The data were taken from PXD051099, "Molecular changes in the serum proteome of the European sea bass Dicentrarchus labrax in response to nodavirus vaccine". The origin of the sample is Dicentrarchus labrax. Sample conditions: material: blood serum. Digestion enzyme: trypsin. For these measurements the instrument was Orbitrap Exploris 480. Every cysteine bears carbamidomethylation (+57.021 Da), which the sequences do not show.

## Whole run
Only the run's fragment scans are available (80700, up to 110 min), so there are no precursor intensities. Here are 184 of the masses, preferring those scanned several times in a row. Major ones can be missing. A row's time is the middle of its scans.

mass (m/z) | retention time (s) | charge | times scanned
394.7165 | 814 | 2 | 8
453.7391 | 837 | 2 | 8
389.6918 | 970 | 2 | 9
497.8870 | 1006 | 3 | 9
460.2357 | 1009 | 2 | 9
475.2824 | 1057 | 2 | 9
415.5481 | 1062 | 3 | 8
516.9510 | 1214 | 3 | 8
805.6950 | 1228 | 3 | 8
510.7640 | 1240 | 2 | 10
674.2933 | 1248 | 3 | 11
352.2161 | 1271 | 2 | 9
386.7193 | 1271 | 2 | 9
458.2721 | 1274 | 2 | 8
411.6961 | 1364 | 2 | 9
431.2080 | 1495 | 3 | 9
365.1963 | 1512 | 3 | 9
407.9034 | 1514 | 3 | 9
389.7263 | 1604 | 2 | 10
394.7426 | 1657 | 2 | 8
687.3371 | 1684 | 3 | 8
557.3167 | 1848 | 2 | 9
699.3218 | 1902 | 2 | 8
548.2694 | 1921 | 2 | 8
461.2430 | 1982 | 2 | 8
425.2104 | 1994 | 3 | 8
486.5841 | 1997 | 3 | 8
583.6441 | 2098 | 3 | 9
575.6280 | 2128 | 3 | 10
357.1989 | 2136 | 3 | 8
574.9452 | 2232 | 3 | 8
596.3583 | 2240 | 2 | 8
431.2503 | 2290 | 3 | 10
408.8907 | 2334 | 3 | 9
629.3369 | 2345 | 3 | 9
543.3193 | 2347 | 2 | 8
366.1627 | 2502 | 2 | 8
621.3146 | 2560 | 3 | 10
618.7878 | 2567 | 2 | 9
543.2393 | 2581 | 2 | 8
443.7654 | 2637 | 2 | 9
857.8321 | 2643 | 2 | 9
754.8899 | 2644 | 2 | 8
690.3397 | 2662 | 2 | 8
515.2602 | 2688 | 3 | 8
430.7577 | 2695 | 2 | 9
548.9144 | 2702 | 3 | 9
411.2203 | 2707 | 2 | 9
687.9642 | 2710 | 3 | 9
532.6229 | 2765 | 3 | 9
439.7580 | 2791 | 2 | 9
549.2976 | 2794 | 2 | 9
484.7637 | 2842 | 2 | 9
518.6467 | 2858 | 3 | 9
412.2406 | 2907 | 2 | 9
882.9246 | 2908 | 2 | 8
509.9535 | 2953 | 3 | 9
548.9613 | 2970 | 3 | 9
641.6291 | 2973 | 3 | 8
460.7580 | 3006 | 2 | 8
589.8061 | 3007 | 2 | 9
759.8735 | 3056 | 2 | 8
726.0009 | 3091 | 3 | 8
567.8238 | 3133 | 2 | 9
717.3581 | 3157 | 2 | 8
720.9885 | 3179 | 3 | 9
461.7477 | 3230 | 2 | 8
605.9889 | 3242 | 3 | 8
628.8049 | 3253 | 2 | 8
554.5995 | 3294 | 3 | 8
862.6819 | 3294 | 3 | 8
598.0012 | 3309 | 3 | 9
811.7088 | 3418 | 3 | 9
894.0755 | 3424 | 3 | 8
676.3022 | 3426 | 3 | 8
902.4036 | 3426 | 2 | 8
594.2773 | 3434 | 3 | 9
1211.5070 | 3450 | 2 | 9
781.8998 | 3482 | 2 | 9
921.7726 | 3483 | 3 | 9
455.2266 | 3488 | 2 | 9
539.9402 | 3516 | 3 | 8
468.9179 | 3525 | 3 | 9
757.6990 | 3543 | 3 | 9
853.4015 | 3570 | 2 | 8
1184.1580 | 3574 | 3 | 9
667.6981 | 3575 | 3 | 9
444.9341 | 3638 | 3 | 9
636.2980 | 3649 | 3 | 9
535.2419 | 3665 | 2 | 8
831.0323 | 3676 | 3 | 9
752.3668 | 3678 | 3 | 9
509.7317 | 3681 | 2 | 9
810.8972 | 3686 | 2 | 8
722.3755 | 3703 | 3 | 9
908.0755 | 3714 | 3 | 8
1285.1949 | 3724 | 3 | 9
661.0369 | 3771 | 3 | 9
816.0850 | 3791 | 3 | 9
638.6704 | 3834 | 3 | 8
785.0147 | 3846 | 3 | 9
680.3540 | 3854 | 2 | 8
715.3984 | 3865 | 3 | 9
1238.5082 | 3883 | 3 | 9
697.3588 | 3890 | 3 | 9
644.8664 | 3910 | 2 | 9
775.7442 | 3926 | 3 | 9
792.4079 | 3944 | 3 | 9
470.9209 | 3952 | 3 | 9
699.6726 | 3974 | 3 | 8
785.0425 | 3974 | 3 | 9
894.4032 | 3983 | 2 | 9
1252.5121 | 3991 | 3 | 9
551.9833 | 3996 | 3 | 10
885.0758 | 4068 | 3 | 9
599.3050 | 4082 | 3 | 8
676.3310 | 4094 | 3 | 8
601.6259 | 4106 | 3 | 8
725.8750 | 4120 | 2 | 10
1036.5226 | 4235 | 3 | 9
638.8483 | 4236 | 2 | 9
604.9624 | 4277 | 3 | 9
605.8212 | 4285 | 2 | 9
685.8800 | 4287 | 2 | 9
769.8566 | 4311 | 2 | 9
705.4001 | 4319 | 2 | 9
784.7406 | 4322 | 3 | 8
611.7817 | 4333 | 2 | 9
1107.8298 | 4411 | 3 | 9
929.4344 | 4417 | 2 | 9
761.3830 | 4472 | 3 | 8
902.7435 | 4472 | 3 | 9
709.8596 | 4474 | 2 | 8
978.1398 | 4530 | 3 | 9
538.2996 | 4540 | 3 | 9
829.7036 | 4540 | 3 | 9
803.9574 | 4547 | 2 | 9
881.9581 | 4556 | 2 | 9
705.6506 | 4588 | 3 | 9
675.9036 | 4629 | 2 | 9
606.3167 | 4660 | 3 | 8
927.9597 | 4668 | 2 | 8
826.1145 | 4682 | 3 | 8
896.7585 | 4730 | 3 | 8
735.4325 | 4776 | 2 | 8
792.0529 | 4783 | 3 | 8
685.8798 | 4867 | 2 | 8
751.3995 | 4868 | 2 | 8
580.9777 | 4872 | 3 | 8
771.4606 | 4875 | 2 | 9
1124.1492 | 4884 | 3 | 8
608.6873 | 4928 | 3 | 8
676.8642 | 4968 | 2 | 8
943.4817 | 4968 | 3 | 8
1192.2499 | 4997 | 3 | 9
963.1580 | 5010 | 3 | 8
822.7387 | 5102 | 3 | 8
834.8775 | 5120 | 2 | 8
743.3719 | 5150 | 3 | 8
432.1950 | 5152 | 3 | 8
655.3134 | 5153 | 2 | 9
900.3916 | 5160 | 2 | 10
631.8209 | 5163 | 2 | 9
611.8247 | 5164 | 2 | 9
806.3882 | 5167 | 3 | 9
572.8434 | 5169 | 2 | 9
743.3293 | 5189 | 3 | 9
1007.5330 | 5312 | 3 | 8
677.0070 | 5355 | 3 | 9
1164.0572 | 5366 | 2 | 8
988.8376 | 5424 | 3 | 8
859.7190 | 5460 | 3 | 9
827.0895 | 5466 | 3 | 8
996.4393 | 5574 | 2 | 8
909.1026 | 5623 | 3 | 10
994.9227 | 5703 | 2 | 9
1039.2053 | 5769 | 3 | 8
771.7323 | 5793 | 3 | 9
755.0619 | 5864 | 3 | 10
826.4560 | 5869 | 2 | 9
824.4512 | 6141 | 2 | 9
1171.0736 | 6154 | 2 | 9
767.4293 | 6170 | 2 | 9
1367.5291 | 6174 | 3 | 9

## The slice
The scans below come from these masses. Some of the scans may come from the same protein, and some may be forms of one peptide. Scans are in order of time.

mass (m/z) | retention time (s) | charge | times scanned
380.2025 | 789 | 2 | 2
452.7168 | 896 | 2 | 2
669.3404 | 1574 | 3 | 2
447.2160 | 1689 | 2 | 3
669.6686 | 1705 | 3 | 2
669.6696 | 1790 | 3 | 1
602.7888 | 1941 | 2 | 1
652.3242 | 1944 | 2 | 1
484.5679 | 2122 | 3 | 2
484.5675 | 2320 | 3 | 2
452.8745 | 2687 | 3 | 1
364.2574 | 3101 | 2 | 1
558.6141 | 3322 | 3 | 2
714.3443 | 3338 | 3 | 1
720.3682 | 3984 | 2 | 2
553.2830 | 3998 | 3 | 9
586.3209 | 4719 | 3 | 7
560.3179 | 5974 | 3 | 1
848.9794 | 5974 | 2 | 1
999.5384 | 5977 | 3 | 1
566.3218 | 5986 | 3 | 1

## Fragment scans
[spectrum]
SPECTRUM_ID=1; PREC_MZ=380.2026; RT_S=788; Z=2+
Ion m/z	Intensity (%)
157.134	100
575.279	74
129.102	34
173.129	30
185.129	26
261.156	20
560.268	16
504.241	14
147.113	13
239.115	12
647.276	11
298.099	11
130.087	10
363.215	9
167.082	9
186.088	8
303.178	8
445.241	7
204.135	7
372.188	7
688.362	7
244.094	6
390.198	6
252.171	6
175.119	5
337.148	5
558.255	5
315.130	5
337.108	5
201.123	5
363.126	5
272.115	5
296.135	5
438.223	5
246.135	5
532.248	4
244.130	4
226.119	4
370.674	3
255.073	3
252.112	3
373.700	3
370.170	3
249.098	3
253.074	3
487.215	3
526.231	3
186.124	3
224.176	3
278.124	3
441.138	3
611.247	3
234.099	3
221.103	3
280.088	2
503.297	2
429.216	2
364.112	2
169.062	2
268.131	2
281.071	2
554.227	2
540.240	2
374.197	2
Fragment matches:
* 129.102 = y(1)-H2O
* 130.087 = y(1)-NH3
* 147.113 = y(1)
* 157.134 = a(2)
* 185.129 = b(2)
* 186.088 = int AN
* 244.094 = int NE
* 244.130 = y(2)-NH3
* 261.156 = y(2)
* 315.130 = int ANE
* 372.188 = y(3)-H2O
* 390.198 = y(3)
* 487.215 = y(4)-NH3
* 504.241 = y(4)
* 558.255 = y(5)-NH3
* 575.279 = y(5)
* 688.362 = y(6)
Suggested sequence: ALANENK
Match confidence: 0.99

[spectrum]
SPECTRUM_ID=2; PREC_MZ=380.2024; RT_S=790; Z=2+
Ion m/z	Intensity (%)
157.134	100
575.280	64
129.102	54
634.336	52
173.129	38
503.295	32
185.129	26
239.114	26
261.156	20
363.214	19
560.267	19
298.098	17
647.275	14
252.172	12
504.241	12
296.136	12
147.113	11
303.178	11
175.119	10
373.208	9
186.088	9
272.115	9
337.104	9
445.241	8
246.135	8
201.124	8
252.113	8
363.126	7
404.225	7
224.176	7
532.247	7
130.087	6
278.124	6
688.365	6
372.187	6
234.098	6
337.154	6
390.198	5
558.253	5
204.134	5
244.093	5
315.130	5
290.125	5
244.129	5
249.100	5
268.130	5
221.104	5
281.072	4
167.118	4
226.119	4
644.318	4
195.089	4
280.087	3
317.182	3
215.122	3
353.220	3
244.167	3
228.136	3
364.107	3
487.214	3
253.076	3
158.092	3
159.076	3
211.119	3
The same precursor as scan 1 and at about the same time. The peaks in common include scan 1's b(2), y(1), y(2), y(3), y(4), y(5) and y(6).
Fragment matches:
* 129.102 = y(1)-H2O
* 130.087 = y(1)-NH3
* 147.113 = y(1)
* 157.134 = a(2)
* 167.118 = b(2)-H2O
* 185.129 = b(2)
* 244.129 = y(2)-NH3
* 261.156 = y(2)
* 315.130 = int ANE
* 372.187 = y(3)-H2O
* 390.198 = y(3)
* 487.214 = y(4)-NH3
* 504.241 = y(4)
* 558.253 = y(5)-NH3
* 575.280 = y(5)
* 688.365 = y(6)
Suggested sequence: ALANENK
Match confidence: 0.99

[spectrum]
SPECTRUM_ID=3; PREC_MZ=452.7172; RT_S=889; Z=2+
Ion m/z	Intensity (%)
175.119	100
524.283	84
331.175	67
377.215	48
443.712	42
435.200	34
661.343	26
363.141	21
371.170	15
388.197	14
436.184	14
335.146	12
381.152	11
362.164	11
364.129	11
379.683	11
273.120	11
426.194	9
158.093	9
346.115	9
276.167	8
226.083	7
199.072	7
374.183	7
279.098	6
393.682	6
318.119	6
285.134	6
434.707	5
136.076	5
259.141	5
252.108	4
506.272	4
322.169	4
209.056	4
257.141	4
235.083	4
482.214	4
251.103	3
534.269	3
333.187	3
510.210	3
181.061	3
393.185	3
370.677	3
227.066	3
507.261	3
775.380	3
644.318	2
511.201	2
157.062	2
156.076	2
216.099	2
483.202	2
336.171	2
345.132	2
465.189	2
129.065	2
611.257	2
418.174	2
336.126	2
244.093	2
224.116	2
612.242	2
Fragment matches:
* 158.093 = y(1)-NH3
* 175.119 = y(1)
* 216.099 = a(2)
* 224.116 = int NH-CO
* 226.083 = b(2)-H2O
* 227.066 = b(2)-NH3
* 244.093 = b(2)
* 252.108 = int NH
* 257.141 = int HF-CO
* 259.141 = y(2)-NH3
* 276.167 = y(2)
* 285.134 = int HF
* 322.169 = y(5)-H2O²⁺
* 331.175 = y(5)²⁺
* 363.141 = b(3)-H2O
* 364.129 = b(3)-NH3
* 377.215 = y(3)
* 379.683 = y(6)-NH3²⁺
* 381.152 = b(3)
* 388.197 = y(6)²⁺
* 443.712 = precursor-H2O²⁺
* 506.272 = y(4)-H2O
* 507.261 = y(4)-NH3
* 510.210 = b(4)-H2O
* 524.283 = y(4)
* 611.257 = b(5)-H2O
* 612.242 = b(5)-NH3
* 644.318 = y(5)-NH3
* 661.343 = y(5)
* 775.380 = y(6)
Suggested sequence: ENHFTTR
Match confidence: 0.99

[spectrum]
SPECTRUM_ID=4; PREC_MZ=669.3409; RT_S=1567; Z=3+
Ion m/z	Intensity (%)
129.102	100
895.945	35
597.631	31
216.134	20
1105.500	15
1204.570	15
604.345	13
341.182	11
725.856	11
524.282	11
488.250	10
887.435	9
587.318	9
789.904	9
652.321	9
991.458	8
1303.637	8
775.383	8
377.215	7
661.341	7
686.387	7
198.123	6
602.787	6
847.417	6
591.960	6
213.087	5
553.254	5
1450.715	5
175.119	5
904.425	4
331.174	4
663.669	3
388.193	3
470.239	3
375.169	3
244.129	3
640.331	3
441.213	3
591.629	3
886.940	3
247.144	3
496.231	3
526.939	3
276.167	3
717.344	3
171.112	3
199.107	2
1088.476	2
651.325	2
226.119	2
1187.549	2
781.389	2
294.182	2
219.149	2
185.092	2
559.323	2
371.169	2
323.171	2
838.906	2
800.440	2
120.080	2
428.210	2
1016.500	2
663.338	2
Against scan 3, the neutral mass is about 1101.58 Da heavier. The peaks in common include scan 3's y(1), y(2), y(3), y(4), y(5), y(5)²⁺, y(6) and y(6)²⁺.
Fragment matches:
* 120.080 = F immonium
* 175.119 = y(1)
* 185.092 = int PD-CO
* 198.123 = b(2)-H2O
* 199.107 = b(2)-NH3
* 213.087 = int PD
* 216.134 = b(2)
* 219.149 = int FV-CO
* 244.129 = int DK
* 247.144 = int FV
* 276.167 = y(2)
* 331.174 = y(5)²⁺
* 341.182 = int KPD
* 377.215 = y(3)
* 388.193 = y(6)²⁺
* 428.210 = b(4)
* 488.250 = int PDKF
* 496.231 = y(8)²⁺
* 524.282 = y(4)
* 553.254 = y(9)²⁺
* 587.318 = int PDKFV
* 597.631 = y(15)³⁺
* 602.787 = y(10)²⁺
* 640.331 = y(16)³⁺
* 652.321 = y(11)²⁺
* 661.341 = y(5)
* 663.338 = precursor-H2O³⁺
* 663.669 = precursor-NH3³⁺
* 686.387 = int PDKFVV
* 717.344 = y(12)-NH3²⁺
* 725.856 = y(12)²⁺
* 775.383 = y(6)
* 781.389 = y(13)-NH3²⁺
* 789.904 = y(13)²⁺
* 838.906 = y(14)-NH3²⁺
* 847.417 = y(14)²⁺
* 886.940 = y(15)-H2O²⁺
* 887.435 = y(15)-NH3²⁺
* 895.945 = y(15)²⁺
* 904.425 = y(7)
* 991.458 = y(8)
* 1088.476 = y(9)-NH3
* 1105.500 = y(9)
* 1187.549 = y(10)-NH3
* 1204.570 = y(10)
* 1303.637 = y(11)
* 1450.715 = y(12)
Suggested sequence: SKPDKFVVNSENHFTTR
Match confidence: 0.99

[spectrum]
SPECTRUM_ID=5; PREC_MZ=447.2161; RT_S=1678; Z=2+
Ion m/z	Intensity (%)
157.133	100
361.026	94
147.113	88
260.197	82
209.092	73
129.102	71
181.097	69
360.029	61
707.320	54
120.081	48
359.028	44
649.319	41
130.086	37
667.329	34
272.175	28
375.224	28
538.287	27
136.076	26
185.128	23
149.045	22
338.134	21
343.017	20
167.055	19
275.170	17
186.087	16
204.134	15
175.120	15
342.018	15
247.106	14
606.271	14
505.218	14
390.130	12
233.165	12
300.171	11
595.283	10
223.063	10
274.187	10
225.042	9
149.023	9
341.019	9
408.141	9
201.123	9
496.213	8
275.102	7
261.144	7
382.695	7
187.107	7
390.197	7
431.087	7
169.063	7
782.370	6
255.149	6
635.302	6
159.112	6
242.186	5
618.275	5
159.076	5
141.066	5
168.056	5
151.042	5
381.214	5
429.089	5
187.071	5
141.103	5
Fragment matches:
* 129.102 = y(1)-H2O
* 130.086 = y(1)-NH3
* 136.076 = Y immonium
* 147.113 = y(1)
* 209.092 = b(2)-H2O
* 242.186 = y(2)-H2O
* 260.197 = y(2)
* 338.134 = b(3)-H2O
* 375.224 = y(3)
* 382.695 = y(6)²⁺
* 390.130 = int EYD-H2O
* 408.141 = int EYD
* 538.287 = y(4)
* 618.275 = int PEYDL
* 649.319 = y(5)-H2O
* 667.329 = y(5)
Suggested sequence: EPEYDLK
Match confidence: 0.99

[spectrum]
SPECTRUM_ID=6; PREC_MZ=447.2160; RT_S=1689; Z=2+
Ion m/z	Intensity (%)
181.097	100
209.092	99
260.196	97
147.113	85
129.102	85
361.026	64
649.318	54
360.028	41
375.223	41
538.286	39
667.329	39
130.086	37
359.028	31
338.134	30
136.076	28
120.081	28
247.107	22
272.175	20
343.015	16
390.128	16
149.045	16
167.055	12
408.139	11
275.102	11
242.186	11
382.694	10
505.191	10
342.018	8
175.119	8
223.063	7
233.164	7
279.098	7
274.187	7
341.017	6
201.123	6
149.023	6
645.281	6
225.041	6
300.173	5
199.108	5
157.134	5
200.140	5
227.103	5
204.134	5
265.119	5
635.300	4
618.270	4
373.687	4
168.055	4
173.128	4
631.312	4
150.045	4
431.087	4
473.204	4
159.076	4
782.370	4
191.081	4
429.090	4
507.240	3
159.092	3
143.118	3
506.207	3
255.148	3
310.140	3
The same precursor as scan 5 and at about the same time. The peaks in common include that scan's y(1), y(2), y(3), y(4), y(5) and y(6)²⁺.
Fragment matches:
* 129.102 = y(1)-H2O
* 130.086 = y(1)-NH3
* 136.076 = Y immonium
* 147.113 = y(1)
* 199.108 = a(2)
* 209.092 = b(2)-H2O
* 227.103 = b(2)
* 242.186 = y(2)-H2O
* 260.196 = y(2)
* 279.098 = int YD
* 338.134 = b(3)-H2O
* 373.687 = y(6)-H2O²⁺
* 375.223 = y(3)
* 382.694 = y(6)²⁺
* 390.128 = int EYD-H2O
* 408.139 = int EYD
* 505.191 = int PEYD
* 538.286 = y(4)
* 649.318 = y(5)-H2O
* 667.329 = y(5)
Suggested sequence: EPEYDLK
Match confidence: 0.99

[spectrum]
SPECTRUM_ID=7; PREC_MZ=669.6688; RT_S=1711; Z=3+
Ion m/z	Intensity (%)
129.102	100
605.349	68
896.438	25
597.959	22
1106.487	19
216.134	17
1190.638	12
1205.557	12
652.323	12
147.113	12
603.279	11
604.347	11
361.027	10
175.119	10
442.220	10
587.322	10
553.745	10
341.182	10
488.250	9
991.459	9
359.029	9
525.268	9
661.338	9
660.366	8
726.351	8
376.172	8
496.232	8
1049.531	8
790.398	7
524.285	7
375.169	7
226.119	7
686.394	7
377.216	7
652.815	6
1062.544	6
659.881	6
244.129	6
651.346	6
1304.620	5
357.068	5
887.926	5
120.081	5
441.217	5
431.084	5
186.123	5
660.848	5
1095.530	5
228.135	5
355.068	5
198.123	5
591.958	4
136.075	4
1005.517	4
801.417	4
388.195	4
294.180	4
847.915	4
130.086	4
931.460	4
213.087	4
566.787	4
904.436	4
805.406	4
Against scan 4, this peptide measures about 0.98 Da heavier. Recurring here: that scan's y(1), y(3), y(4), y(5), y(6)²⁺, y(7), y(8) and y(8)²⁺. Shifted by that mass, divided by the ion's charge: that scan's y(9) to 1106.487, y(9)²⁺ to 553.745, y(10) to 1205.557, y(10)²⁺ to 603.279, y(11) to 1304.620.
Fragment matches:
* 120.081 = F immonium
* 175.119 = y(1)
* 198.123 = b(2)-H2O
* 216.134 = b(2)
* 341.182 = int KPD
* 377.216 = y(3)
* 388.195 = y(6)²⁺
* 488.250 = int PDKF
* 496.232 = y(8)²⁺
* 524.285 = y(4)
* 553.745 = y(9)²⁺
* 587.322 = int PDKFV
* 597.959 = y(15)³⁺
* 603.279 = y(10)²⁺
* 652.815 = y(11)²⁺
* 661.338 = y(5)
* 726.351 = y(12)²⁺
* 790.398 = y(13)²⁺
* 847.915 = y(14)²⁺
* 887.926 = y(15)-NH3²⁺
* 896.438 = y(15)²⁺
* 904.436 = y(7)
* 991.459 = y(8)
* 1106.487 = y(9)
* 1205.557 = y(10)
* 1304.620 = y(11)
Suggested sequence: SKPDKFVVN(+0.98)SENHFTTR
Match confidence: 0.99

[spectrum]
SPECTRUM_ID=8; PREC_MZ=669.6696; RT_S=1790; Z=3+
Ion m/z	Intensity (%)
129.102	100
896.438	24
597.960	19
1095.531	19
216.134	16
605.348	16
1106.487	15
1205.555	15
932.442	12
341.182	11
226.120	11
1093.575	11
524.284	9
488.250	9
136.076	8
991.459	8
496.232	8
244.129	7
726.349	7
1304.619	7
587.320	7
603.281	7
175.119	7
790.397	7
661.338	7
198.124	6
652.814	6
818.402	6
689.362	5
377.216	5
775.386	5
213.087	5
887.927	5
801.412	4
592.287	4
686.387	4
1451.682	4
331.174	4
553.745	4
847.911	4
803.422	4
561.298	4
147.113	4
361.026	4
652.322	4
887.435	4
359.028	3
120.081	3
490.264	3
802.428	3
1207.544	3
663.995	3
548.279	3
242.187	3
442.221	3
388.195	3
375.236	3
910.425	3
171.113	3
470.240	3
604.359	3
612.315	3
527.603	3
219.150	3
The same precursor as scan 7. Shared peaks include scan 7's y(10)²⁺, y(11), y(11)²⁺, y(12)²⁺, y(13)²⁺, y(14)²⁺, y(15)²⁺ and y(15)³⁺.
Fragment matches:
* 120.081 = F immonium
* 175.119 = y(1)
* 198.124 = b(2)-H2O
* 216.134 = b(2)
* 331.174 = y(5)²⁺
* 341.182 = int KPD
* 377.216 = y(3)
* 388.195 = y(6)²⁺
* 488.250 = int PDKF
* 490.264 = int DKFV
* 496.232 = y(8)²⁺
* 524.284 = y(4)
* 553.745 = y(9)²⁺
* 587.320 = int PDKFV
* 597.960 = y(15)³⁺
* 603.281 = y(10)²⁺
* 652.814 = y(11)²⁺
* 661.338 = y(5)
* 663.995 = precursor-NH3³⁺
* 686.387 = int PDKFVV
* 726.349 = y(12)²⁺
* 775.386 = y(6)
* 790.397 = y(13)²⁺
* 847.911 = y(14)²⁺
* 887.435 = y(15)-H2O²⁺
* 887.927 = y(15)-NH3²⁺
* 896.438 = y(15)²⁺
* 991.459 = y(8)
* 1106.487 = y(9)
* 1205.555 = y(10)
* 1304.619 = y(11)
* 1451.682 = y(12)
Suggested sequence: SKPDKFVVN(+0.98)SENHFTTR
Match confidence: 0.99

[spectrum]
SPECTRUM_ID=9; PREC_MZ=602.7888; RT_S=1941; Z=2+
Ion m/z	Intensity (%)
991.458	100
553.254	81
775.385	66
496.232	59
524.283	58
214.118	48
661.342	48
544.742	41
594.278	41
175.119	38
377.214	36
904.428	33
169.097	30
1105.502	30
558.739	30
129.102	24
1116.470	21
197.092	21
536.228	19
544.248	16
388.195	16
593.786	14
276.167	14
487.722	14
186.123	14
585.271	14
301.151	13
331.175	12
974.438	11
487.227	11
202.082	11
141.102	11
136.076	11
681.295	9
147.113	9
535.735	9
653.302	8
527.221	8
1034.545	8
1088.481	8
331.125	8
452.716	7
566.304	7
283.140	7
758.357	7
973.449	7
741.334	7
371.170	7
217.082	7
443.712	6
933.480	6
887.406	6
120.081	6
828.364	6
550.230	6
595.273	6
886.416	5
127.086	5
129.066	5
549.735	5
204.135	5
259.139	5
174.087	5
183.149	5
Compared with scan 3, this peptide measures about 300.14 Da heavier. Recurring here: that scan's y(1), y(2), y(3), y(4), y(5), y(5)²⁺, y(6) and y(6)²⁺. Shifted by that mass: that scan's b(3) to 681.295 (b(6) here).
Fragment matches:
* 120.081 = F immonium
* 174.087 = int NS-CO
* 175.119 = y(1)
* 186.123 = a(2)
* 197.092 = b(2)-NH3
* 202.082 = int NS
* 214.118 = b(2)
* 217.082 = int SE
* 259.139 = y(2)-NH3
* 276.167 = y(2)
* 283.140 = b(3)-H2O
* 301.151 = b(3)
* 331.125 = int NSE
* 331.175 = y(5)²⁺
* 377.214 = y(3)
* 388.195 = y(6)²⁺
* 443.712 = y(7)-H2O²⁺
* 452.716 = y(7)²⁺
* 487.227 = y(8)-H2O²⁺
* 487.722 = y(8)-NH3²⁺
* 496.232 = y(8)²⁺
* 524.283 = y(4)
* 544.248 = y(9)-H2O²⁺
* 544.742 = y(9)-NH3²⁺
* 553.254 = y(9)²⁺
* 593.786 = precursor-H2O²⁺
* 594.278 = precursor-NH3²⁺
* 653.302 = a(6)
* 661.342 = y(5)
* 681.295 = b(6)
* 758.357 = y(6)-NH3
* 775.385 = y(6)
* 828.364 = b(7)
* 886.416 = y(7)-H2O
* 887.406 = y(7)-NH3
* 904.428 = y(7)
* 973.449 = y(8)-H2O
* 974.438 = y(8)-NH3
* 991.458 = y(8)
* 1088.481 = y(9)-NH3
* 1105.502 = y(9)
Suggested sequence: VNSENHFTTR
Match confidence: 0.99

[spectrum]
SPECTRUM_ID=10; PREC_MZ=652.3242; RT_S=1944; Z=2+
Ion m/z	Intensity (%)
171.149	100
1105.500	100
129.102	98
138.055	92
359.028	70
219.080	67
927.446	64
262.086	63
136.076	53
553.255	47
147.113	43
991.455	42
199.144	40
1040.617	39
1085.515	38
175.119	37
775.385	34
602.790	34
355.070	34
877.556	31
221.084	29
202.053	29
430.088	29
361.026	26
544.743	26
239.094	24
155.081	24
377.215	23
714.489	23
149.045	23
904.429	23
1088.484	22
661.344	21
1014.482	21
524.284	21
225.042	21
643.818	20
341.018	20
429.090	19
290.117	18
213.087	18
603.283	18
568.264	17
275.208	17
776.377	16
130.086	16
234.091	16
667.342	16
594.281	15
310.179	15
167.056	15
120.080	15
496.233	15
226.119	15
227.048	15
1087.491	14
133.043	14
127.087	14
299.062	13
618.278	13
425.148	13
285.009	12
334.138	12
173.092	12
Relative to scan 9, this peptide measures about 99.07 Da heavier. Recurring here: that scan's y(4), y(5), y(6), y(7), y(8), y(8)²⁺, y(9) and y(9)²⁺.
Fragment matches:
* 120.080 = F immonium
* 171.149 = a(2)
* 175.119 = y(1)
* 199.144 = b(2)
* 377.215 = y(3)
* 496.233 = y(8)²⁺
* 524.284 = y(4)
* 544.743 = y(9)-NH3²⁺
* 553.255 = y(9)²⁺
* 594.281 = y(10)-NH3²⁺
* 602.790 = y(10)²⁺
* 661.344 = y(5)
* 775.385 = y(6)
* 904.429 = y(7)
* 991.455 = y(8)
* 1087.491 = y(9)-H2O
* 1088.484 = y(9)-NH3
* 1105.500 = y(9)
Suggested sequence: VVNSENHFTTR
Match confidence: 0.99

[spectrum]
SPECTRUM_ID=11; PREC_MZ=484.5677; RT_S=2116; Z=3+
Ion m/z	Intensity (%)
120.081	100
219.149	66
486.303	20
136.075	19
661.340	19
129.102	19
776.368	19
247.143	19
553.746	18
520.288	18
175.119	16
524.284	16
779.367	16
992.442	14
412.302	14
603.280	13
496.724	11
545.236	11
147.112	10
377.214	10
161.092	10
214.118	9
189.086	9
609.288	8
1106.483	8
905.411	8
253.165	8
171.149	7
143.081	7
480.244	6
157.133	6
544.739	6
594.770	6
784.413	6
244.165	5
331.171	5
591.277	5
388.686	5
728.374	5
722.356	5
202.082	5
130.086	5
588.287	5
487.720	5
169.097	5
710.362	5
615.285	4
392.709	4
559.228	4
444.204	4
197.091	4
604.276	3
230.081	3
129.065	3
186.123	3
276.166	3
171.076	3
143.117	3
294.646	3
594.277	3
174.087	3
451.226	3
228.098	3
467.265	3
Relative to scan 7, this peptide measures about 555.30 Da lighter. Shared peaks include that scan's y(1), y(3), y(4), y(5), y(9), y(9)²⁺ and y(10)²⁺.
Fragment matches:
* 120.081 = F immonium
* 174.087 = int NS-CO
* 175.119 = y(1)
* 186.123 = int VN-CO
* 202.082 = int NS
* 214.118 = int VN
* 219.149 = a(2)
* 247.143 = b(2)
* 276.166 = y(2)
* 331.171 = y(5)²⁺
* 377.214 = y(3)
* 388.686 = y(6)²⁺
* 444.204 = y(7)-H2O²⁺
* 487.720 = y(8)-H2O²⁺
* 496.724 = y(8)²⁺
* 524.284 = y(4)
* 544.739 = y(9)-H2O²⁺
* 545.236 = y(9)-NH3²⁺
* 553.746 = y(9)²⁺
* 594.277 = y(10)-H2O²⁺
* 594.770 = y(10)-NH3²⁺
* 603.280 = y(10)²⁺
* 661.340 = y(5)
* 776.368 = y(6)
* 905.411 = y(7)
* 992.442 = y(8)
* 1106.483 = y(9)
Suggested sequence: FVVNSEN(+0.98)HFTTR
Match confidence: 0.99

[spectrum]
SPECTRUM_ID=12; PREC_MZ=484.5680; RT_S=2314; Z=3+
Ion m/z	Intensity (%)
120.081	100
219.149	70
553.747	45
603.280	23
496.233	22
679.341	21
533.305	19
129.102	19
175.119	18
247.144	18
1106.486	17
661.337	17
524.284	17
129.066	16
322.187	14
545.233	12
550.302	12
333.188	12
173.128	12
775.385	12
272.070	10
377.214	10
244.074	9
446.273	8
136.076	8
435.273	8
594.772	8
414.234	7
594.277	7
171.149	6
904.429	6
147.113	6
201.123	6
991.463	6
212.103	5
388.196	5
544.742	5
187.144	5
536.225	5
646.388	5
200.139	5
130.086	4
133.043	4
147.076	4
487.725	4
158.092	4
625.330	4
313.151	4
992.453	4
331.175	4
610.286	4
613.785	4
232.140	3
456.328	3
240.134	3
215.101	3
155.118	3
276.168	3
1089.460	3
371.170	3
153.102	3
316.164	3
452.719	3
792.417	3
Same precursor as scan 11, but 3 min later. A modification may sit on another residue here, which would move the fragments between the two sites. Recurring here: that scan's y(2), y(3), y(4), y(5), y(5)²⁺, y(9), y(9)²⁺ and y(10)²⁺.
Fragment matches:
* 120.081 = F immonium
* 158.092 = y(1)-NH3
* 175.119 = y(1)
* 215.101 = int VN(+0.98)
* 219.149 = a(2)
* 247.144 = b(2)
* 276.168 = y(2)
* 331.175 = y(5)²⁺
* 377.214 = y(3)
* 388.196 = y(6)²⁺
* 452.719 = y(7)²⁺
* 487.725 = y(8)-NH3²⁺
* 496.233 = y(8)²⁺
* 524.284 = y(4)
* 544.742 = y(9)-H2O²⁺
* 545.233 = y(9)-NH3²⁺
* 553.747 = y(9)²⁺
* 594.277 = y(10)-H2O²⁺
* 594.772 = y(10)-NH3²⁺
* 603.280 = y(10)²⁺
* 661.337 = y(5)
* 775.385 = y(6)
* 904.429 = y(7)
* 991.463 = y(8)
* 1089.460 = y(9)-NH3
* 1106.486 = y(9)
Suggested sequence: FVVN(+0.98)SENHFTTR
Match confidence: 0.99

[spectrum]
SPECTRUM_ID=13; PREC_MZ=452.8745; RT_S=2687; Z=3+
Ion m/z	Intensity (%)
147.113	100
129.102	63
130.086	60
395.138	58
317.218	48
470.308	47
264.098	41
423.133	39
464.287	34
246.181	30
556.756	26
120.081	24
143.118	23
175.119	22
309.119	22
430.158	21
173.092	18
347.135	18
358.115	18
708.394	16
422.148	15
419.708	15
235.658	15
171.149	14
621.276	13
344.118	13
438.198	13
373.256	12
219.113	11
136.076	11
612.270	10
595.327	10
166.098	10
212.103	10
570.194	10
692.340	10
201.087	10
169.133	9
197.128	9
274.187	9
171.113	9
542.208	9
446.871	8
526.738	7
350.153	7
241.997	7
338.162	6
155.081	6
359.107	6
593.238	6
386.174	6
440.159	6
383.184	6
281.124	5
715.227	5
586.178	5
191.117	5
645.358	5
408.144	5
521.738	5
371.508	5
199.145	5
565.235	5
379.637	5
Fragment matches:
* 120.081 = F immonium
* 173.092 = a(2)
* 175.119 = y(1)
* 201.087 = b(2)
* 235.658 = y(4)²⁺
* 274.187 = y(2)
* 373.256 = y(3)
* 446.871 = precursor-H2O³⁺
* 470.308 = y(4)
* 586.178 = b(5)
* 715.227 = b(6)
Suggested sequence: AEAFEEATPVVR, carrying a calcium ion in place of two protons (+37.947 Da) at an undetermined site
Match confidence: 0.75

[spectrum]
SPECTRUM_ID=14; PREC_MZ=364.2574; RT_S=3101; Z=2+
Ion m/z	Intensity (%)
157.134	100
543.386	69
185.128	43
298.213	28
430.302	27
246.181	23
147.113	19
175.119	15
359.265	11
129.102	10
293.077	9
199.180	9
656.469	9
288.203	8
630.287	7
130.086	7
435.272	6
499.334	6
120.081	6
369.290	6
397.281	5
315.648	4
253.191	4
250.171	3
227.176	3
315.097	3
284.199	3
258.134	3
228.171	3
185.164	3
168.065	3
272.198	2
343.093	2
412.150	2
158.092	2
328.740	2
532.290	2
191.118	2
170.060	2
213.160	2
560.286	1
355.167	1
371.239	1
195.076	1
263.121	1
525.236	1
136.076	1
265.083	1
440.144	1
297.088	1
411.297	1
Fragment matches:
* 129.102 = y(1)-H2O
* 130.086 = y(1)-NH3
* 147.113 = y(1)
* 157.134 = a(2)
* 185.128 = b(2)
* 185.164 = int LV-CO
* 199.180 = int LL-CO
* 213.160 = int LV
* 227.176 = int LL
* 228.171 = y(2)-H2O
* 246.181 = y(2)
* 272.198 = y(5)²⁺
* 284.199 = int ALV
* 298.213 = b(3)
* 328.740 = y(6)²⁺
* 359.265 = y(3)
* 397.281 = int LALV
* 411.297 = int LLAL
* 430.302 = y(4)
* 543.386 = y(5)
* 656.469 = y(6)
Suggested sequence: ALLALVK
Match confidence: 0.99

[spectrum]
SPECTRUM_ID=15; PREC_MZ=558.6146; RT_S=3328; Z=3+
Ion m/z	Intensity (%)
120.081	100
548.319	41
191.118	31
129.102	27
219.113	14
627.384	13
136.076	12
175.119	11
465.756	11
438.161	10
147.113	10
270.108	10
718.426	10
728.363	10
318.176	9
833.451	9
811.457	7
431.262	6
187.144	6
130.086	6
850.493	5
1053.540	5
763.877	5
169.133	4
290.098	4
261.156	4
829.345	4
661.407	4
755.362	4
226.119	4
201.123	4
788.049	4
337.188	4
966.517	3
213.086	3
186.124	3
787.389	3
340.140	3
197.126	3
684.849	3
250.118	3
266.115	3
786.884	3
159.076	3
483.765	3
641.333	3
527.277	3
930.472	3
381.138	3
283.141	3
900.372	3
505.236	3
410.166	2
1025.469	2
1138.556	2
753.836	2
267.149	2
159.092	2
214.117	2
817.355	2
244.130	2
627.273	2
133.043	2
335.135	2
Fragment matches:
* 120.081 = F immonium
* 129.102 = y(1)-H2O
* 130.086 = y(1)-NH3
* 147.113 = y(1)
* 159.076 = int AS
* 159.092 = W immonium
* 169.133 = int PV-CO
* 191.118 = a(2)
* 197.126 = int PV
* 201.123 = int LS
* 219.113 = b(2)
* 244.130 = y(2)-NH3
* 261.156 = y(2)
* 290.098 = int SSD
* 318.176 = y(3)
* 340.140 = int HW(+15.99)
* 431.262 = y(4)
* 483.765 = y(8)²⁺
* 527.277 = y(9)²⁺
* 627.384 = y(6)
* 641.333 = y(11)²⁺
* 684.849 = y(12)²⁺
* 728.363 = y(13)²⁺
* 755.362 = b(14)-H2O²⁺
* 763.877 = y(14)²⁺
* 966.517 = y(8)
* 1053.540 = y(9)
Suggested sequence: FASSDLSHW(+15.99)PVLGNK
Match confidence: 0.65
Could also be: FASSDLSH(+15.99)WPVLGNK (0.10)
Localization is not certain.

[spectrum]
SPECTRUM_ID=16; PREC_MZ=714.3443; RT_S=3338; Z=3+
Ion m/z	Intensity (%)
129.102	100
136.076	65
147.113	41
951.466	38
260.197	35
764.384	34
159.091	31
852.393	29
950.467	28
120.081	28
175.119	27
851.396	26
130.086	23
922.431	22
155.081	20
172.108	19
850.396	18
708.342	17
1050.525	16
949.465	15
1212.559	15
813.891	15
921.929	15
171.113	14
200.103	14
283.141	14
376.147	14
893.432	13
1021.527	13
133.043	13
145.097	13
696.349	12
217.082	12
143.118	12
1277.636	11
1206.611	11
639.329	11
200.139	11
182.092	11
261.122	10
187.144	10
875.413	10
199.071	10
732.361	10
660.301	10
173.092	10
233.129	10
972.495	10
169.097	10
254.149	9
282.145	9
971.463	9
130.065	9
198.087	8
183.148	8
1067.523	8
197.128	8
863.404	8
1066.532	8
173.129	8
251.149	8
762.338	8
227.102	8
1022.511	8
Fragment matches:
* 129.102 = y(1)-H2O
* 130.086 = y(1)-NH3
* 136.076 = Y immonium
* 147.113 = y(1)
* 159.091 = W immonium
* 172.108 = a(2)
* 182.092 = b(2)-H2O
* 200.103 = b(2)
* 260.197 = y(2)
* 282.145 = b(3)-NH3
* 639.329 = y(11)²⁺
* 660.301 = b(6)-H2O
* 708.342 = precursor-H2O³⁺
* 732.361 = y(12)²⁺
* 764.384 = y(6)
* 813.891 = y(13)²⁺
* 875.413 = y(7)-H2O
* 893.432 = y(7)
* 921.929 = y(15)²⁺
* 922.431 = y(15)²⁺ 13C
* 971.463 = y(16)²⁺
* 1021.527 = y(8)
* 1206.611 = y(10)
* 1277.636 = y(11)
Suggested sequence: QAVSEYWANAKEPEYDLK
Match confidence: 0.99

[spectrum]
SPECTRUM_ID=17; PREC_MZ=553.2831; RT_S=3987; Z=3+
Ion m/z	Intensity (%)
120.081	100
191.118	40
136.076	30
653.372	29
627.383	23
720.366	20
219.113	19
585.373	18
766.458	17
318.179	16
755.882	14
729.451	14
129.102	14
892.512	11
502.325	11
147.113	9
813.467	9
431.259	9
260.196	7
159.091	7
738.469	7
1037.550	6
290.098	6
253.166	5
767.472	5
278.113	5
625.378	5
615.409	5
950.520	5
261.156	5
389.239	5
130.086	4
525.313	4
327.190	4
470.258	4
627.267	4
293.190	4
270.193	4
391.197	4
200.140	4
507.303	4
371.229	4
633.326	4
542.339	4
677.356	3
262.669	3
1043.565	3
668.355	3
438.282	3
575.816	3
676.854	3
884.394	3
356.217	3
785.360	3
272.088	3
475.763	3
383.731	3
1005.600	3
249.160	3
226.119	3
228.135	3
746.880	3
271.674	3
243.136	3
Fragment matches:
* 120.081 = F immonium
* 129.102 = y(1)-H2O
* 130.086 = y(1)-NH3
* 147.113 = y(1)
* 159.091 = W immonium
* 191.118 = a(2)
* 219.113 = b(2)
* 261.156 = y(2)
* 272.088 = int SSD-H2O
* 290.098 = int SSD
* 318.179 = y(3)
* 431.259 = y(4)
* 475.763 = y(8)²⁺
* 575.816 = y(10)²⁺
* 627.383 = y(6)
* 633.326 = y(11)²⁺
* 676.854 = y(12)²⁺
* 677.356 = y(12)²⁺ 13C
* 720.366 = y(13)²⁺
* 746.880 = y(14)-H2O²⁺
* 755.882 = y(14)²⁺
* 813.467 = y(7)
* 950.520 = y(8)
* 1037.550 = y(9)
Suggested sequence: FASSDLSHWPVLGNK
Match confidence: 0.99
Looks chimeric with: LRPASQLYNIIEIK (3+, m/z 553.33): y(2) 260.196, b(2) 270.193, y(3) 389.239, b(4) 438.282, y(4) 502.325, b(5) 525.313, y(5) 615.409, b(6) 653.372, y(6) 729.451, b(7) 766.458, y(7) 892.512, y(8) 1005.600, b(9) 1043.565

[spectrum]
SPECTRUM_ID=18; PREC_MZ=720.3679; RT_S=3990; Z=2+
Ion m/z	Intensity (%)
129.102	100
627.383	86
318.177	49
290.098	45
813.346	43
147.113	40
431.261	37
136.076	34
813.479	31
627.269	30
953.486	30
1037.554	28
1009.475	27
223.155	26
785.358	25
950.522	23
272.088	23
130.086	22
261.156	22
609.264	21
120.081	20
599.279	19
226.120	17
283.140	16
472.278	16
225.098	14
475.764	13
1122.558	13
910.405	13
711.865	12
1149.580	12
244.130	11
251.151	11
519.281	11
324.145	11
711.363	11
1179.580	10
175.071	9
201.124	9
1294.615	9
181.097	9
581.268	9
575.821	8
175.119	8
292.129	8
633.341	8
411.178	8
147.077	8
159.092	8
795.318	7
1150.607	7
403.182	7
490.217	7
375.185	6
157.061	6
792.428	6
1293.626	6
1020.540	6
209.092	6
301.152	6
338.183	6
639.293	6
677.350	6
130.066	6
Relative to scan 17, this peptide measures about 218.11 Da lighter. Shared peaks include that scan's y(3), y(4), y(6), y(8), y(8)²⁺, y(9), y(10)²⁺ and y(11)²⁺.
Fragment matches:
* 129.102 = y(1)-H2O
* 130.086 = y(1)-NH3
* 147.077 = a(2)
* 147.113 = y(1)
* 157.061 = b(2)-H2O
* 159.092 = W immonium
* 175.071 = b(2)
* 201.124 = int LS
* 225.098 = int SH
* 244.130 = y(2)-NH3
* 261.156 = y(2)
* 272.088 = b(3)-H2O
* 290.098 = b(3)
* 301.152 = y(3)-NH3
* 318.177 = y(3)
* 324.145 = int HW
* 338.183 = int LSH
* 375.185 = a(4)
* 403.182 = b(4)
* 411.178 = int SHW
* 431.261 = y(4)
* 475.764 = y(8)²⁺
* 490.217 = b(5)
* 519.281 = y(9)²⁺
* 575.821 = y(10)²⁺
* 599.279 = a(6)
* 609.264 = b(6)-H2O
* 627.269 = b(6)
* 627.383 = y(6)
* 633.341 = y(11)²⁺
* 711.363 = precursor-H2O²⁺
* 711.865 = precursor-H2O²⁺ 13C
* 785.358 = a(7)
* 813.346 = b(7)
* 910.405 = b(8)
* 950.522 = y(8)
* 1009.475 = b(9)
* 1037.554 = y(9)
* 1122.558 = b(10)
* 1179.580 = b(11)
* 1293.626 = b(12)
Suggested sequence: SSDLSHWPVLGNK
Match confidence: 0.99

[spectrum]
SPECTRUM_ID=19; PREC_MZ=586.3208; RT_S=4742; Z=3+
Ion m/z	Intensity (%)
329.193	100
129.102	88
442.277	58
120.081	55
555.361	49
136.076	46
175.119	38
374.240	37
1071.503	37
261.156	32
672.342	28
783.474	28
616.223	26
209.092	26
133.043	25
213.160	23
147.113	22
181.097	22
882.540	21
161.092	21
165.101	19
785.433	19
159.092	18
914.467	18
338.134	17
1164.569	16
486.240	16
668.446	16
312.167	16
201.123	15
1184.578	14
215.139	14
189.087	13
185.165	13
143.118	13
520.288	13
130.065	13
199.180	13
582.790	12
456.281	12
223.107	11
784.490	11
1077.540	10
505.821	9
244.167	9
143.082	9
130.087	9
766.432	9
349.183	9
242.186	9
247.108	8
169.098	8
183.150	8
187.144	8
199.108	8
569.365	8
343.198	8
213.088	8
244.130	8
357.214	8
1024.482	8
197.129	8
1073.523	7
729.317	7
Fragment matches:
* 136.076 = Y immonium
* 165.101 = y(3)²⁺
* 175.119 = y(1)
* 199.108 = a(2)
* 209.092 = b(2)-H2O
* 242.186 = int LK
* 312.167 = y(3)-NH3
* 329.193 = y(3)
* 338.134 = b(3)-H2O
* 343.198 = int KVD
* 357.214 = int DLK
* 442.277 = y(4)
* 456.281 = int DLKV
* 505.821 = y(9)²⁺
* 555.361 = y(5)
* 616.223 = b(5)-H2O
* 668.446 = y(6)
* 783.474 = y(7)
* 882.540 = y(8)
* 1071.503 = b(9)-H2O
* 1184.578 = b(10)-H2O
Suggested sequence: EPEYDLKVDILLPGR
Match confidence: 0.99

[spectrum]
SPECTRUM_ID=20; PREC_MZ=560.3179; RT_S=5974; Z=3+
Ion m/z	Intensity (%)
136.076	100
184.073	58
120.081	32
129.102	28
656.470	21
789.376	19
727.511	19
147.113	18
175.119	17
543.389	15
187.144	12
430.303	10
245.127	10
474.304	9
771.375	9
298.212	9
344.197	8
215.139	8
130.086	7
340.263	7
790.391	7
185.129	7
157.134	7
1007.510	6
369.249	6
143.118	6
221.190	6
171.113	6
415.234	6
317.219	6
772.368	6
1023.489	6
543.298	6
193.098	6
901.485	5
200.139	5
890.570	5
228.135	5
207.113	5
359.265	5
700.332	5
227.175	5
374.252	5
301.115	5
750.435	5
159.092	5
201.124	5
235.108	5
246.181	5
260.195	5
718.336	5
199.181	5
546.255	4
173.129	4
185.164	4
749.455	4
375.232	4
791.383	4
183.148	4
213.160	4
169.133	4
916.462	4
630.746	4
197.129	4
Fragment matches:
* 129.102 = y(1)-H2O
* 130.086 = y(1)-NH3
* 136.076 = Y immonium
* 147.113 = y(1)
* 157.134 = int AL-CO
* 169.133 = int T(-18.01)L-CO
* 185.129 = int AL
* 185.164 = int LV-CO
* 193.098 = a(2)
* 197.129 = int T(-18.01)L
* 199.181 = int LL-CO
* 207.113 = int AY-CO
* 213.160 = int LV
* 227.175 = int LL
* 235.108 = int AY
* 246.181 = y(2)
* 298.212 = int ALL
* 359.265 = y(3)
* 369.249 = int ALLA
* 430.303 = y(4)
* 543.389 = y(5)
* 546.255 = b(5)
* 656.470 = y(6)
* 700.332 = b(7)-H2O
* 718.336 = b(7)
* 727.511 = y(7)
* 789.376 = b(8)
* 890.570 = y(8)
Suggested sequence: GYT(-18.01)LEATAYALLALVK
Match confidence: 0.45
Could also be: GYTLEAT(-18.01)AYALLALVK (0.20); GYTLE(-18.01)ATAYALLALVK (0.15)
Localization is not certain.

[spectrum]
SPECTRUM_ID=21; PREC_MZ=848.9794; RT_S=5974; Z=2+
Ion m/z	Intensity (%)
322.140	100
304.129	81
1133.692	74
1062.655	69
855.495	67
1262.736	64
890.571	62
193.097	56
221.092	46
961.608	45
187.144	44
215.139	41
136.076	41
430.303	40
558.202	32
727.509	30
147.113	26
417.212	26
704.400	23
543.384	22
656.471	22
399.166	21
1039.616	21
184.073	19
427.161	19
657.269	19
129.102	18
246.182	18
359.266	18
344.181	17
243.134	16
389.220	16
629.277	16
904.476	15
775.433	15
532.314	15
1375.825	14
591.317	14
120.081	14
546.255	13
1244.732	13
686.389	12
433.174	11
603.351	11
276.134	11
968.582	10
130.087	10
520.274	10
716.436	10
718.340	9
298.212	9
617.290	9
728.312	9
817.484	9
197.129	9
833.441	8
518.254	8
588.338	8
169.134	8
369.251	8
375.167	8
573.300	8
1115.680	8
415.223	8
Compared with scan 14, this peptide measures about 969.44 Da heavier. The peaks in common include scan 14's y(1), y(2), y(3), y(4), y(5) and y(6).
Fragment matches:
* 129.102 = y(1)-H2O
* 130.087 = y(1)-NH3
* 136.076 = Y immonium
* 147.113 = y(1)
* 187.144 = int TL-CO
* 193.097 = a(2)
* 197.129 = int TL-H2O
* 215.139 = int TL
* 221.092 = b(2)
* 243.134 = int LE
* 246.182 = y(2)
* 298.212 = int ALL
* 304.129 = b(3)-H2O
* 322.140 = b(3)
* 344.181 = int TLE
* 359.266 = y(3)
* 369.251 = int ALLA
* 417.212 = b(4)-H2O
* 430.303 = y(4)
* 543.384 = y(5)
* 546.255 = b(5)-H2O
* 617.290 = b(6)-H2O
* 656.471 = y(6)
* 718.340 = b(7)-H2O
* 727.509 = y(7)
* 890.571 = y(8)
* 961.608 = y(9)
* 1062.655 = y(10)
* 1115.680 = y(11)-H2O
* 1133.692 = y(11)
* 1244.732 = y(12)-H2O
* 1262.736 = y(12)
* 1375.825 = y(13)
Suggested sequence: GYTLEATAYALLALVK
Match confidence: 0.99

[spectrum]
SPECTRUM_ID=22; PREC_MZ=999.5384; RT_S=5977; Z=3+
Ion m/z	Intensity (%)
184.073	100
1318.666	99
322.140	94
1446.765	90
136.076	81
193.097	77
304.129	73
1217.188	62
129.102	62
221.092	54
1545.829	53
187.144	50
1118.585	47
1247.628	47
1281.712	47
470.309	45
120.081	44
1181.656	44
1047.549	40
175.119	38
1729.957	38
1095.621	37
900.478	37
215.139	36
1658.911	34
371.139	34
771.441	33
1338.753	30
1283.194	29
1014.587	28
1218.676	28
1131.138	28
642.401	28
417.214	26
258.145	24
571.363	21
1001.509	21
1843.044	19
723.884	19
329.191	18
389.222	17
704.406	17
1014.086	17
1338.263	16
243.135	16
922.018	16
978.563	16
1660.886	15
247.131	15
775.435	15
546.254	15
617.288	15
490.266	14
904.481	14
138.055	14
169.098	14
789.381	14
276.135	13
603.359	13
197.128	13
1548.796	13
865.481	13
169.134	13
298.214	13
Relative to scan 21, the neutral mass is about 1299.65 Da heavier. Recurring here: scan 21's b(2) and b(3). Moved by the same mass: that scan's y(1) to 1446.765 (y(13) here), y(2) to 1545.829 (y(14) here), y(3) to 1658.911 (y(15) here), y(4) to 1729.957 (y(16) here), y(5) to 1843.044 (y(17) here).
Fragment matches:
* 120.081 = F immonium
* 136.076 = Y immonium
* 169.134 = int PV-CO
* 175.119 = y(1)
* 187.144 = int TL-CO
* 193.097 = a(2)
* 197.128 = int PV
* 215.139 = int TL
* 221.092 = b(2)
* 243.135 = int LE
* 298.214 = int ALL
* 304.129 = b(3)-H2O
* 322.140 = b(3)
* 417.214 = b(4)-H2O
* 470.309 = y(4)
* 546.254 = b(5)-H2O
* 571.363 = y(5)
* 617.288 = b(6)-H2O
* 642.401 = y(6)
* 723.884 = y(13)²⁺
* 771.441 = y(7)
* 789.381 = b(8)-H2O
* 865.481 = y(16)²⁺
* 900.478 = y(8)
* 922.018 = y(17)²⁺
* 978.563 = y(18)²⁺
* 1014.086 = y(19)²⁺
* 1014.587 = y(19)²⁺ 13C
* 1047.549 = y(9)
* 1095.621 = y(20)²⁺
* 1118.585 = y(10)
* 1131.138 = y(21)²⁺
* 1181.656 = y(22)²⁺
* 1217.188 = y(23)²⁺
* 1247.628 = y(11)
* 1281.712 = y(24)²⁺
* 1318.666 = y(12)
* 1446.765 = y(13)
* 1545.829 = y(14)
* 1658.911 = y(15)
* 1729.957 = y(16)
* 1843.044 = y(17)
Suggested sequence: GYTLEATAYALLALVKAEAFEEATPVVR
Match confidence: 0.99

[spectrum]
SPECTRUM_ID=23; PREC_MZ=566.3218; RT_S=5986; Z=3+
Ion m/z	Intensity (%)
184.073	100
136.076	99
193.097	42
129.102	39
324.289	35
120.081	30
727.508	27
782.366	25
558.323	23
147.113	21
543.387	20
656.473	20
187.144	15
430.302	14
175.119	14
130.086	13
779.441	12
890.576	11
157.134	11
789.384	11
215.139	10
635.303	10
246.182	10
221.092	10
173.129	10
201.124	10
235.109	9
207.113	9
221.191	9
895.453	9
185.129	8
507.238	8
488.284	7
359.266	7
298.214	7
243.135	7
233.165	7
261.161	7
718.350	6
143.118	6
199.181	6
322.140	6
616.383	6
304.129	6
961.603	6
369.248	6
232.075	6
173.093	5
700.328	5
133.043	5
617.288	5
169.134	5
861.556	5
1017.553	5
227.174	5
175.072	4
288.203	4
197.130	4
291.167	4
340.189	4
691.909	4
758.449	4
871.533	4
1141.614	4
Same neutral mass as scan 21, at another charge and at about the same time. Recurring here: that scan's y(2), y(3), y(4), y(5), y(6), y(7), y(8) and y(9).
Fragment matches:
* 129.102 = y(1)-H2O
* 130.086 = y(1)-NH3
* 136.076 = Y immonium
* 147.113 = y(1)
* 193.097 = a(2)
* 221.092 = b(2)
* 246.182 = y(2)
* 298.214 = int ALL
* 304.129 = b(3)-H2O
* 322.140 = b(3)
* 359.266 = y(3)
* 369.248 = int ALLA
* 430.302 = y(4)
* 543.387 = y(5)
* 617.288 = b(6)-H2O
* 635.303 = b(6)
* 656.473 = y(6)
* 727.508 = y(7)
* 789.384 = b(8)-H2O
* 890.576 = y(8)
* 961.603 = y(9)
Suggested sequence: GYTLEATAYALLALVK
Match confidence: 0.99

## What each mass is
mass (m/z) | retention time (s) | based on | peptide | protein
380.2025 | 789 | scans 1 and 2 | ALANENK | Complement C3 (A0A8C4HN87)
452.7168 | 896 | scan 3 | ENHFTTR | Complement C3 (A0A8C4HN87)
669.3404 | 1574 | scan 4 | SKPDKFVVNSENHFTTR | Complement C3 (A0A8C4HN87)
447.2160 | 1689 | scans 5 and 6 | EPEYDLK | Complement C3 (A0A8C4HN87)
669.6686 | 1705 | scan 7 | SKPDKFVVN(+0.98)SENHFTTR | Complement C3 (A0A8C4HN87)
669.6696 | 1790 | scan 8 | SKPDKFVVN(+0.98)SENHFTTR | Complement C3 (A0A8C4HN87)
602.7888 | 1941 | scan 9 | VNSENHFTTR | Complement C3 (A0A8C4HN87)
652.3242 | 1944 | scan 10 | VVNSENHFTTR | Complement C3 (A0A8C4HN87)
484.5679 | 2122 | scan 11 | FVVNSEN(+0.98)HFTTR | Complement C3 (A0A8C4HN87)
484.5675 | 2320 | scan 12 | FVVN(+0.98)SENHFTTR | Complement C3 (A0A8C4HN87)
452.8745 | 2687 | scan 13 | AEAFEEATPVVR with a calcium ion in place of two protons (+37.947 Da) (unlocalised) (uncertain) | Complement C3 (A0A8C4HN87), if the peptide is right
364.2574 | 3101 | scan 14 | ALLALVK | Complement C3 (A0A8C4HN87)
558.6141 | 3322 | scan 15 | FASSDLSHW(+15.99)PVLGNK (uncertain) | Complement C3 (A0A8C4HN87), if the peptide is right
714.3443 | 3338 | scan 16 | QAVSEYWANAKEPEYDLK | Complement C3 (A0A8C4HN87)
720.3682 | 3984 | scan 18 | SSDLSHWPVLGNK | Complement C3 (A0A8C4HN87)
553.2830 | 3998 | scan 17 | FASSDLSHWPVLGNK | Complement C3 (A0A8C4HN87)
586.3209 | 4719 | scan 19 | EPEYDLKVDILLPGR | Complement C3 (A0A8C4HN87)
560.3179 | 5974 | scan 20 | GYT(-18.01)LEATAYALLALVK (site uncertain) | Complement C3 (A0A8C4HN87)
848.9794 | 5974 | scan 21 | GYTLEATAYALLALVK | Complement C3 (A0A8C4HN87)
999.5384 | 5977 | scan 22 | GYTLEATAYALLALVKAEAFEEATPVVR | Complement C3 (A0A8C4HN87)
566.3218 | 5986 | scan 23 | GYTLEATAYALLALVK | Complement C3 (A0A8C4HN87)

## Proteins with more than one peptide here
- Scans 1, 2, 3, 4, 5, 6, 7, 8, 9, 10, 11, 12, 14, 16, 17, 18, 19, 20, 21, 22 and 23: 14 peptides of Complement C3 (LOC127354389, A0A8C4HN87). These scans cover residues 1175-1181, 1190-1232 and 1255-1297 of its 1641 residues. Scans 13 and 15 may belong here too.